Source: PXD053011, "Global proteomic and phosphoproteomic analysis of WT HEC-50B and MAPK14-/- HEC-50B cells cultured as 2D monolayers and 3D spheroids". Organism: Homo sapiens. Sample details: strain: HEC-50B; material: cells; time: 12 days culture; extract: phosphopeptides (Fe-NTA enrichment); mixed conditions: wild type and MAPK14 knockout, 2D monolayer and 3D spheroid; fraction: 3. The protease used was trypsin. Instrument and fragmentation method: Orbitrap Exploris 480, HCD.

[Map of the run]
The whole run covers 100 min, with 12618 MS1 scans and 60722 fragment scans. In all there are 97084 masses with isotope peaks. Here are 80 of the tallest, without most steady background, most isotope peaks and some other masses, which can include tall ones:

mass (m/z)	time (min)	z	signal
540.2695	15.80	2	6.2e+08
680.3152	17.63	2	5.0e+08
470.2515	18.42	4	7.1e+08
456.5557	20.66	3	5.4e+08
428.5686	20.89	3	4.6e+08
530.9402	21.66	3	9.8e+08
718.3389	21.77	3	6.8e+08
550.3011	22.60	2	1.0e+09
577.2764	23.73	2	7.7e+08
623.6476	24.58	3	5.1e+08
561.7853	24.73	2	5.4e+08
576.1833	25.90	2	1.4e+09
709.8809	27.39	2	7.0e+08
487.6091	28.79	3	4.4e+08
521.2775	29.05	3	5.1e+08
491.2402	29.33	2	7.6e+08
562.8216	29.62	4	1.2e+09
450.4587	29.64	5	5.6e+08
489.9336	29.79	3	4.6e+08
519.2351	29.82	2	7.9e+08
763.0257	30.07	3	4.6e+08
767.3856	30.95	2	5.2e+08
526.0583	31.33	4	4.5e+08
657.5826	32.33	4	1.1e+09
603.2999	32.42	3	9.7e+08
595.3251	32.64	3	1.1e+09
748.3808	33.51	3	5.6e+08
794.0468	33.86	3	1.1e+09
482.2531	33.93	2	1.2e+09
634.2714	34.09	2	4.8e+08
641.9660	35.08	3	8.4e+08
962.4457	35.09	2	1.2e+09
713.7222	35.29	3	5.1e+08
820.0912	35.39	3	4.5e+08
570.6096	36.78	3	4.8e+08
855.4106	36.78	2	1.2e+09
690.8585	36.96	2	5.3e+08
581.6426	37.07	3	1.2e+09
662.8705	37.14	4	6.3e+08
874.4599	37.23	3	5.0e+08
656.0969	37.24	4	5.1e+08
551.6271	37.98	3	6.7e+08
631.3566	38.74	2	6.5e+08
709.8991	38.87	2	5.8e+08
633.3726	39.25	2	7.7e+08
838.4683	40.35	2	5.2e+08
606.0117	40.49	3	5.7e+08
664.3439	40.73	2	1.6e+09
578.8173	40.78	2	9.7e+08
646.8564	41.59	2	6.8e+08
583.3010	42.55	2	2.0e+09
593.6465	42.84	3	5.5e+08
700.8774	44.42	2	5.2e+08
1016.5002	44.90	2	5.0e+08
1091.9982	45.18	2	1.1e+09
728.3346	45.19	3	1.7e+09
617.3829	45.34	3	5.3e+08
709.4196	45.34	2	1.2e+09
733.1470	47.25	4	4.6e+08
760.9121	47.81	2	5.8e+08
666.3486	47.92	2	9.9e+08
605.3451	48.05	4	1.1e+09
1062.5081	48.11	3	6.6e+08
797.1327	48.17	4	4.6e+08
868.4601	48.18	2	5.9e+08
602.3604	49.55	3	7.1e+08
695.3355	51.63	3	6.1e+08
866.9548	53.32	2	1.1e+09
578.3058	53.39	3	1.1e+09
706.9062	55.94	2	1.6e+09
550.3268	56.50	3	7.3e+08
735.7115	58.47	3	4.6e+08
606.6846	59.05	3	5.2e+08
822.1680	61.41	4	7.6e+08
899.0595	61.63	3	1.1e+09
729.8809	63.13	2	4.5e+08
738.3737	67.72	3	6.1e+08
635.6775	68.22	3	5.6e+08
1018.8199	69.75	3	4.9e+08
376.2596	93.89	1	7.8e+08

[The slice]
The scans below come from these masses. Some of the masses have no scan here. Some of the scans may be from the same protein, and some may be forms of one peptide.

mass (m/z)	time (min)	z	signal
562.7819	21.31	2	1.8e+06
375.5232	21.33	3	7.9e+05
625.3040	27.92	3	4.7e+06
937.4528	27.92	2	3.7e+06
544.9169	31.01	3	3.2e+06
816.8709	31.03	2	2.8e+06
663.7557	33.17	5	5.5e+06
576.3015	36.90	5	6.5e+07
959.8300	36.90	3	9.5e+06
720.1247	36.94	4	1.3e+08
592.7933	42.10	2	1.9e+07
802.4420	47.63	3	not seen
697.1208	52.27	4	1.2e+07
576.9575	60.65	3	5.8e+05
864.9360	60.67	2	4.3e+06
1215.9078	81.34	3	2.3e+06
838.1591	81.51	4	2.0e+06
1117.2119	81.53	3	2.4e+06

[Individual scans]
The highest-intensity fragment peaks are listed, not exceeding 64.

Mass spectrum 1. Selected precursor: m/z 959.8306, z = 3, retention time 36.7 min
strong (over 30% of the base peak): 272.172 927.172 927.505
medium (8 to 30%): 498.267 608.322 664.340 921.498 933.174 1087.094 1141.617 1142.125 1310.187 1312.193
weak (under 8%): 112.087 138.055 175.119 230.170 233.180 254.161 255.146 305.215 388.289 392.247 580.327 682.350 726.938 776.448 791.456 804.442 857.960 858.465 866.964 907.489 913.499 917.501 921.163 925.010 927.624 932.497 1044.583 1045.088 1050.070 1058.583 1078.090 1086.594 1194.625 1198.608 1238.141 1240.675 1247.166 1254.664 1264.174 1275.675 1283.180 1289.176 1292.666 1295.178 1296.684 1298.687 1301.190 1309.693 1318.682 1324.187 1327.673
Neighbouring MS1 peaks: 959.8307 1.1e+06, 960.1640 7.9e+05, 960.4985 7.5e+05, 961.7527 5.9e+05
Top hit: [TMTpro]-SSEPVQHEESIRK[TMTpro]PS[Phospho]PEPR
Probability: 95%
Peak assignments: 175.119 [y_1]; 272.172 [y_2]; 498.267 [y_4]; 1194.625 [y_7]; 392.247 [b_1]; 608.322 [b_3]; 804.442 [b_5]; 932.497 [b_6]; 1198.608 [b_8]; 1058.583 [b_13^2]; 254.161 [y_2-H2O]; 255.146 [y_2-NH3]; 664.340 [y_6-H3PO4]; 726.938 [y_10-H3PO4^2]; 791.456 [y_11-H3PO4^2]; 1086.594 [y_16-H3PO4^2]; 1050.070 [b_13-NH3^2]; 1141.617 [b_15-H3PO4^2]; 1254.664 [b_17-H3PO4^2]; 580.327 [a_3]; 776.448 [a_5]; 927.172 [parent-H3PO4^3]; 112.087 [Imm-R-NH3]; 305.215 [whole tag]; 927.505 [parent-H3PO4^3+i]; 1087.094 [y_16-H3PO4^2+i]; 1142.125 [b_15-H3PO4^2+i]

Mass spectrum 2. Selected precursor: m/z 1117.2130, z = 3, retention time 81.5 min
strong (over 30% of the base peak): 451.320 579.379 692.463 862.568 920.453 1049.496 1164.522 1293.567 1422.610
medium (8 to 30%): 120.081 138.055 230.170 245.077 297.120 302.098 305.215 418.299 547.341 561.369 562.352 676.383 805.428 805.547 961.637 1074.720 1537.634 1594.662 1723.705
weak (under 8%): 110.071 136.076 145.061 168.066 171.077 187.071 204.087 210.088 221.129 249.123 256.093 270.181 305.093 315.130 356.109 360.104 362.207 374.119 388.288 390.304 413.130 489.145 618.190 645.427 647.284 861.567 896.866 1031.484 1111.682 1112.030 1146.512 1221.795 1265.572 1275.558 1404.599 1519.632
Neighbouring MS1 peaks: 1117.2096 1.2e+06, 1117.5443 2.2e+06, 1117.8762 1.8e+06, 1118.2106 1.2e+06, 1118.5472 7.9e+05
Top hit: [TMTpro]-LEEEDEDEEDGESGC[Carbamidomethyl]TFLVGLIQK[TMTpro]
Probability: 99%
Peak assignments: 451.320 [y_1]; 579.379 [y_2]; 692.463 [y_3]; 805.547 [y_4]; 862.568 [y_5]; 961.637 [y_6]; 1074.720 [y_7]; 1221.795 [y_8]; 418.299 [b_1]; 547.341 [b_2]; 676.383 [b_3]; 805.428 [b_4]; 920.453 [b_5]; 1049.496 [b_6]; 1164.522 [b_7]; 1293.567 [b_8]; 1422.610 [b_9]; 1537.634 [b_10]; 1594.662 [b_11]; 1723.705 [b_12]; 561.369 [y_2-H2O]; 562.352 [y_2-NH3]; 1031.484 [b_6-H2O]; 1146.512 [b_7-H2O]; 1275.558 [b_8-H2O]; 1404.599 [b_9-H2O]; 1519.632 [b_10-H2O]; 390.304 [a_1]; 1265.572 [a_8]; 145.061 [internal SG]; 187.071 [internal GE]; 221.129 [internal TF-CO]; 245.077 [internal ED]; 249.123 [internal TF]; 270.181 [internal LVG]; 302.098 [internal EDG]; 305.093 [internal SGC[Carbamidomethyl]]; 356.109 [internal EED-H2O]; 360.104 [internal DED]; 362.207 [internal TFL]; 374.119 [internal EED]; 489.145 [internal EDED]; 120.081 [Imm-F]; 305.215 [whole tag]

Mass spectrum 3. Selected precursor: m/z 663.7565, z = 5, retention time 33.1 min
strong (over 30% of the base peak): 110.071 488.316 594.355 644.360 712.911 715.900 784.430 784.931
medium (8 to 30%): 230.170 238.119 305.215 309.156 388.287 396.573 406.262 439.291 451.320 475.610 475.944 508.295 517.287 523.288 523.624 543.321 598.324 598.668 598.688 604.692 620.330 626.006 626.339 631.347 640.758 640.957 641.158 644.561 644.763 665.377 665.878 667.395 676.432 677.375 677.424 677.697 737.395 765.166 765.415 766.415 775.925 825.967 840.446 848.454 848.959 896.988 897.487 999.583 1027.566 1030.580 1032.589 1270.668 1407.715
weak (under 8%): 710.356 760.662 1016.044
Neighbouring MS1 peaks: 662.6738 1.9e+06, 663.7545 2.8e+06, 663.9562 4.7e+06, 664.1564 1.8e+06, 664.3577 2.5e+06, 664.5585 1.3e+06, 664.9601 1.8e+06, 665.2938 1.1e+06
Top hit: [TMTpro]-THK[TMTpro]PDPGT[Phospho]PQHTSSRPPEPQK[TMTpro]
Probability: 99%
Peak assignments: 451.320 [y_1]; 676.432 [y_3]; 999.583 [y_6]; 665.377 [y_9^2]; 715.900 [y_10^2]; 784.430 [y_11^2]; 523.288 [y_11^3]; 848.454 [y_12^2]; 896.988 [y_13^2]; 598.324 [y_13^3]; 406.262 [b_1]; 543.321 [b_2]; 488.316 [b_3^2]; 594.355 [b_5^2]; 396.573 [b_5^3]; 712.911 [b_8-H3PO4^2]; 110.071 [Imm-H]; 305.215 [whole tag]; 523.624 [y_11^3+i]; 665.878 [y_9^2+i]; 784.931 [y_11^2+i]; 848.959 [y_12^2+i]; 897.487 [y_13^2+i]

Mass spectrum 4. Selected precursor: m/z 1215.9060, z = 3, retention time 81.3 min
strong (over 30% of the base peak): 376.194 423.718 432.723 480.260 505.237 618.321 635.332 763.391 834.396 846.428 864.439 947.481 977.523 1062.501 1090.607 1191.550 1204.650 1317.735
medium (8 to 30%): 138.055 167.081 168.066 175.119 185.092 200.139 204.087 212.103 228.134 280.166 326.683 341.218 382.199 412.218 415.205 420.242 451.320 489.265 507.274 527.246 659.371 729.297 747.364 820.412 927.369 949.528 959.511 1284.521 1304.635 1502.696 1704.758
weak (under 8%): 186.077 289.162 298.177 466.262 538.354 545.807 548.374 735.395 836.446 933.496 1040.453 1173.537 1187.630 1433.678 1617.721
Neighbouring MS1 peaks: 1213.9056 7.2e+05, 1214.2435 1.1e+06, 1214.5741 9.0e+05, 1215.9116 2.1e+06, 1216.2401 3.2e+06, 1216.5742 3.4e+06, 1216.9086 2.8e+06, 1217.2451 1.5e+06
Top hit: [TMTpro]-DSQQTLINIPSLNDSDS[Phospho]EIEDISEIESNR
Probability: 85%
Competing matches: [TMTpro]-DSQQTLINIPSLNDS[Phospho]DSEIEDISEIESNR 10%
The peaks do not settle the modification site.
Peak assignments (top candidate): 175.119 [y_1]; 289.162 [y_2]; 376.194 [y_3]; 505.237 [y_4]; 618.321 [y_5]; 747.364 [y_6]; 834.396 [y_7]; 947.481 [y_8]; 1062.501 [y_9]; 1191.550 [y_10]; 1304.635 [y_11]; 1433.678 [y_12]; 420.242 [b_1]; 507.274 [b_2]; 635.332 [b_3]; 763.391 [b_4]; 864.439 [b_5]; 977.523 [b_6]; 1090.607 [b_7]; 1204.650 [b_8]; 1317.735 [b_9]; 1173.537 [y_10-H2O]; 1502.696 [y_13-H3PO4]; 1617.721 [y_14-H3PO4]; 1704.758 [y_15-H3PO4]; 489.265 [b_2-H2O]; 846.428 [b_5-H2O]; 959.511 [b_6-H2O]; 1187.630 [b_8-NH3]; 735.395 [a_4]; 836.446 [a_5]; 949.528 [a_6]; 167.081 [internal PS-H2O]; 185.092 [internal PS]; 200.139 [internal IN-CO]; 228.134 [internal IN]; 280.166 [internal IPS-H2O]; 298.177 [internal IPS]; 341.218 [internal LIN]; 412.218 [internal NIPS]; 527.246 [internal PSLND]

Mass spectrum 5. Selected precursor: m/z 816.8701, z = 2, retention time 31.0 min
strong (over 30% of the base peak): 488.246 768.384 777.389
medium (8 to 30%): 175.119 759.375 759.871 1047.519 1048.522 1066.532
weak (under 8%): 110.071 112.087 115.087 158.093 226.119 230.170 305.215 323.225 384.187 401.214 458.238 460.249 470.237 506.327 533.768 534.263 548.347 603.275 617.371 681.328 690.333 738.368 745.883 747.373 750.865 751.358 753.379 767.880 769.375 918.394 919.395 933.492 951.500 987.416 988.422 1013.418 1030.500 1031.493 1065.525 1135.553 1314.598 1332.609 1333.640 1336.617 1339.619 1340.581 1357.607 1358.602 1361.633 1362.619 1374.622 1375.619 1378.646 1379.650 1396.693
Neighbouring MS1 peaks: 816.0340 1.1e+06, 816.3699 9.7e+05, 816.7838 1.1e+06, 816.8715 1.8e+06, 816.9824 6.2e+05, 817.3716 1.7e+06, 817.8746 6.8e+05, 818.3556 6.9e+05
Top hit: [TMTpro]-SRS[Phospho]WEDSPER
Probability: 98%
Peak assignments: 175.119 [y_1]; 401.214 [y_3]; 488.246 [y_4]; 603.275 [y_5]; 918.394 [y_7]; 548.347 [b_2]; 158.093 [y_1-NH3]; 384.187 [y_3-NH3]; 470.237 [y_4-H2O]; 987.416 [y_8-H3PO4]; 617.371 [b_3-H3PO4]; 1047.519 [b_6-H3PO4]; 767.880 [parent-H3PO4^2]; 112.087 [Imm-R-NH3]; 305.215 [whole tag]

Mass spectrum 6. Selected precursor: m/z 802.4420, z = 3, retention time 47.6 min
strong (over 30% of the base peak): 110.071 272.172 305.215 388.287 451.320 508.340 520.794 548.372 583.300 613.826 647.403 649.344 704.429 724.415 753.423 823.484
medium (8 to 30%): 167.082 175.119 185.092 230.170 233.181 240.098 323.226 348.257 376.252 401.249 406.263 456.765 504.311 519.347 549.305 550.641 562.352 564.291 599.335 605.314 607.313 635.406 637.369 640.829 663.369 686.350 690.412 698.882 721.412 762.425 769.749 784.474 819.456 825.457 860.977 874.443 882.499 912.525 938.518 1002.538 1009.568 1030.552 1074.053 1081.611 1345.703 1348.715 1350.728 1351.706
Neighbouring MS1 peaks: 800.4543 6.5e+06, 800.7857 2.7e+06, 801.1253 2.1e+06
Top hit: [TMTpro]-TIQHQQGEAVWVSEGK[TMTpro]
Probability: 99%
Peak assignments: 451.320 [y_1]; 508.340 [y_2]; 724.415 [y_4]; 823.484 [y_5]; 1009.568 [y_6]; 406.263 [b_1]; 519.347 [b_2]; 647.403 [b_3]; 912.525 [b_5]; 456.765 [b_5^2]; 520.794 [b_6^2]; 549.305 [b_7^2]; 613.826 [b_8^2]; 649.344 [b_9^2]; 698.882 [b_10^2]; 1348.715 [y_10-NH3]; 605.314 [b_8-NH3^2]; 640.829 [b_9-NH3^2]; 110.071 [Imm-H]; 305.215 [whole tag]

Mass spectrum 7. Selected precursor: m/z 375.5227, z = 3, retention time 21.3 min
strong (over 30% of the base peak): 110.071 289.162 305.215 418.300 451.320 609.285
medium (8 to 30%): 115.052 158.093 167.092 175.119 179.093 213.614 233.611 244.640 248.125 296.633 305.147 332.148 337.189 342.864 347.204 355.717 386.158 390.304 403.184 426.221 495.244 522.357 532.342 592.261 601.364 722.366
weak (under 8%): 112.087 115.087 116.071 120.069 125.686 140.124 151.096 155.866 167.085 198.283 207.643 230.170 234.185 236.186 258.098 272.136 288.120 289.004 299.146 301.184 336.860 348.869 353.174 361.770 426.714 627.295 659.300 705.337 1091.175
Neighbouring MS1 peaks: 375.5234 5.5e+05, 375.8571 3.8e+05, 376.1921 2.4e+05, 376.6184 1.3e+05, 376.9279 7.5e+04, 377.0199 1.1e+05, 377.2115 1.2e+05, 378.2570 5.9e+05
Top hit: [TMTpro]-LNS[Phospho]HGGR
Probability: 99%
Peak assignments: 175.119 [y_1]; 289.162 [y_3]; 426.221 [y_4]; 213.614 [y_4^2]; 418.300 [b_1]; 532.342 [b_2]; 158.093 [y_1-NH3]; 272.136 [y_3-NH3]; 495.244 [y_5-H3PO4]; 248.125 [y_5-H3PO4^2]; 609.285 [y_6-H3PO4]; 305.147 [y_6-H3PO4^2]; 601.364 [b_3-H3PO4]; 390.304 [a_1]; 342.864 [parent-H3PO4^3]; 115.052 [internal GG]; 110.071 [Imm-H]; 112.087 [Imm-R-NH3]; 305.215 [whole tag]

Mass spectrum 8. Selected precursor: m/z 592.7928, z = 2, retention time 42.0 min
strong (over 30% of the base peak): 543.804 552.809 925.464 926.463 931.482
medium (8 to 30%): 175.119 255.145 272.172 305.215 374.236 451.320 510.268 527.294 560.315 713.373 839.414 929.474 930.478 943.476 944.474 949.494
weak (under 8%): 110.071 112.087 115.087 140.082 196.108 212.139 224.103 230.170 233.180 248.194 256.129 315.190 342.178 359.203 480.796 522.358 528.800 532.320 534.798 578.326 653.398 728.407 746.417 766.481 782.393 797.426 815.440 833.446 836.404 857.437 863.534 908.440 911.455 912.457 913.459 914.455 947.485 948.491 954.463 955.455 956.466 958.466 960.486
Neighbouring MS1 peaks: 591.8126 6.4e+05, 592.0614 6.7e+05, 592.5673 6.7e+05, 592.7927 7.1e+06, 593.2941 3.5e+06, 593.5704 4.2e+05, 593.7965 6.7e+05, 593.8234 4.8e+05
Top hit: [TMTpro]-S[Phospho]WPASPR
Probability: 99%
Peak assignments: 175.119 [y_1]; 272.172 [y_2]; 359.203 [y_3]; 527.294 [y_5]; 713.373 [y_6]; 255.145 [y_2-NH3]; 342.178 [y_3-NH3]; 510.268 [y_5-NH3]; 560.315 [b_2-H3PO4]; 728.407 [b_4-H3PO4]; 815.440 [b_5-H3PO4]; 543.804 [parent-H3PO4^2]; 256.129 [internal PAS]; 112.087 [Imm-R-NH3]; 305.215 [whole tag]

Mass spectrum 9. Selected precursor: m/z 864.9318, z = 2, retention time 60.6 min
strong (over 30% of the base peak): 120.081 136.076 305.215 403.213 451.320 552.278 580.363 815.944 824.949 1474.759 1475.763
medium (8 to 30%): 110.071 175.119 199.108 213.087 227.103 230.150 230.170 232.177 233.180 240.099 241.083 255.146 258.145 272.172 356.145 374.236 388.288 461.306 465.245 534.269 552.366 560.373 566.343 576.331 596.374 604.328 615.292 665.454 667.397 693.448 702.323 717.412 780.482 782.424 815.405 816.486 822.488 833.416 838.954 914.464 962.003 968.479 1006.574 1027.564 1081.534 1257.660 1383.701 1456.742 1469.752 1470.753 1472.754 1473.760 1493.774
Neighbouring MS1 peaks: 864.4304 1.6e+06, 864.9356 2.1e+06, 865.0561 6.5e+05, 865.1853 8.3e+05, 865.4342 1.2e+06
Top hit: [TMTpro]-S[Phospho]TELVLSPDMPR
Probability: 99%
Peak assignments: 175.119 [y_1]; 272.172 [y_2]; 403.213 [y_3]; 615.292 [y_5]; 702.323 [y_6]; 815.405 [y_7]; 1027.564 [y_9]; 1257.660 [y_11]; 914.464 [b_5]; 255.146 [y_2-NH3]; 604.328 [b_3-H3PO4]; 717.412 [b_4-H3PO4]; 816.486 [b_5-H3PO4]; 815.944 [parent-H3PO4^2]; 305.215 [whole tag]

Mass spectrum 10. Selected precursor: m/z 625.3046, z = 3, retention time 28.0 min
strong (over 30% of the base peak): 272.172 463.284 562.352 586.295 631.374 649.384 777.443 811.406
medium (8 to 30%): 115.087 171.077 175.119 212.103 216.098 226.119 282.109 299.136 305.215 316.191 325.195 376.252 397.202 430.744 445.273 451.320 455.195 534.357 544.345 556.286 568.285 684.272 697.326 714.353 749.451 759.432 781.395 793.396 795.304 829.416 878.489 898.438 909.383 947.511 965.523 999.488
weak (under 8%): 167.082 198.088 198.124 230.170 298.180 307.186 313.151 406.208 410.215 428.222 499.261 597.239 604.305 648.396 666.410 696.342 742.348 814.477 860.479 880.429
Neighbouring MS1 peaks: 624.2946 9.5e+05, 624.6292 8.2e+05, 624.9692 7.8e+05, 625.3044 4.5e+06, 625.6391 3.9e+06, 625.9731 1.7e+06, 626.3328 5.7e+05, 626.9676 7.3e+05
Top hit: [TMTpro]-ASVSQTSPQSASS[Phospho]PR
Probability: 90%
Competing matches: [TMTpro]-ASVSQTSPQSAS[Phospho]SPR 5%
The peaks do not settle the modification site.
Peak assignments (top candidate): 175.119 [y_1]; 272.172 [y_2]; 597.239 [y_5]; 684.272 [y_6]; 909.383 [y_8]; 455.195 [y_8^2]; 376.252 [b_1]; 463.284 [b_2]; 562.352 [b_3]; 649.384 [b_4]; 777.443 [b_5]; 878.489 [b_6]; 965.523 [b_7]; 428.222 [y_4-H3PO4]; 499.261 [y_5-H3PO4]; 586.295 [y_6-H3PO4]; 714.353 [y_7-H3PO4]; 795.304 [y_7-NH3]; 811.406 [y_8-H3PO4]; 406.208 [y_8-H3PO4^2]; 898.438 [y_9-H3PO4]; 999.488 [y_10-H3PO4]; 445.273 [b_2-H2O]; 544.345 [b_3-H2O]; 631.374 [b_4-H2O]; 759.432 [b_5-H2O]; 860.479 [b_6-H2O]; 947.511 [b_7-H2O]; 534.357 [a_3]; 749.451 [a_5]; 198.088 [internal SQ-H2O]; 198.124 [internal PQ-CO]; 216.098 [internal SQ]; 226.119 [internal PQ]; 313.151 [internal SPQ]; 305.215 [whole tag]

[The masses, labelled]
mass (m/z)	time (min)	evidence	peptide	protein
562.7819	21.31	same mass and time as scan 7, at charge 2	[TMTpro]-LNS[Phospho]HGGR	TJP2
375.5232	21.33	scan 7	[TMTpro]-LNS[Phospho]HGGR	TJP2
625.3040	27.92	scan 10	[TMTpro]-ASVSQTSPQSASS[Phospho]PR (site uncertain)	RB1CC1
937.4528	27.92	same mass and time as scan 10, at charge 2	[TMTpro]-ASVSQTSPQSASS[Phospho]PR (site uncertain)	RB1CC1
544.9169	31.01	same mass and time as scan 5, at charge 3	[TMTpro]-SRS[Phospho]WEDSPER	TJP2
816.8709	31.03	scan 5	[TMTpro]-SRS[Phospho]WEDSPER	TJP2
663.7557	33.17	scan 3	[TMTpro]-THK[TMTpro]PDPGT[Phospho]PQHTSSRPPEPQK[TMTpro]	TJP2
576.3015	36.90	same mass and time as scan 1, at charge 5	[TMTpro]-SSEPVQHEESIRK[TMTpro]PS[Phospho]PEPR	TJP2
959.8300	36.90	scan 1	[TMTpro]-SSEPVQHEESIRK[TMTpro]PS[Phospho]PEPR	TJP2
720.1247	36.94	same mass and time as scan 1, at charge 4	[TMTpro]-SSEPVQHEESIRK[TMTpro]PS[Phospho]PEPR	TJP2
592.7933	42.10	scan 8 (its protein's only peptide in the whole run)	[TMTpro]-S[Phospho]WPASPR	PTOV1 (rests on one peptide)
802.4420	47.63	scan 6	[TMTpro]-TIQHQQGEAVWVSEGK[TMTpro]	TJP2
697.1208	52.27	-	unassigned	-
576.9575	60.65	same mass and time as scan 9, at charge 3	[TMTpro]-S[Phospho]TELVLSPDMPR	RB1CC1
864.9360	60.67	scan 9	[TMTpro]-S[Phospho]TELVLSPDMPR	RB1CC1
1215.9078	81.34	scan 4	[TMTpro]-DSQQTLINIPSLNDSDS[Phospho]EIEDISEIESNR (site uncertain)	TJP2
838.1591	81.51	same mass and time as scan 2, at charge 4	[TMTpro]-LEEEDEDEEDGESGC[Carbamidomethyl]TFLVGLIQK[TMTpro]	CAPN2
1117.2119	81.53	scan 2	[TMTpro]-LEEEDEDEEDGESGC[Carbamidomethyl]TFLVGLIQK[TMTpro]	CAPN2

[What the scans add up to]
- Scans 1, 3, 4, 5, 6 and 7: 6 peptides of Tight junction protein 2 (TJP2, Q9UDY2). These scans cover residues 161-177, 384-412, 874-889, 952-970 and 1124-1144 of its 1190 residues.
- Scans 9 and 10: 2 peptides of RB1-inducible coiled-coil protein 1 (RB1CC1, Q8TDY2). These scans cover residues 237-248 and 641-655 of its 1594 residues.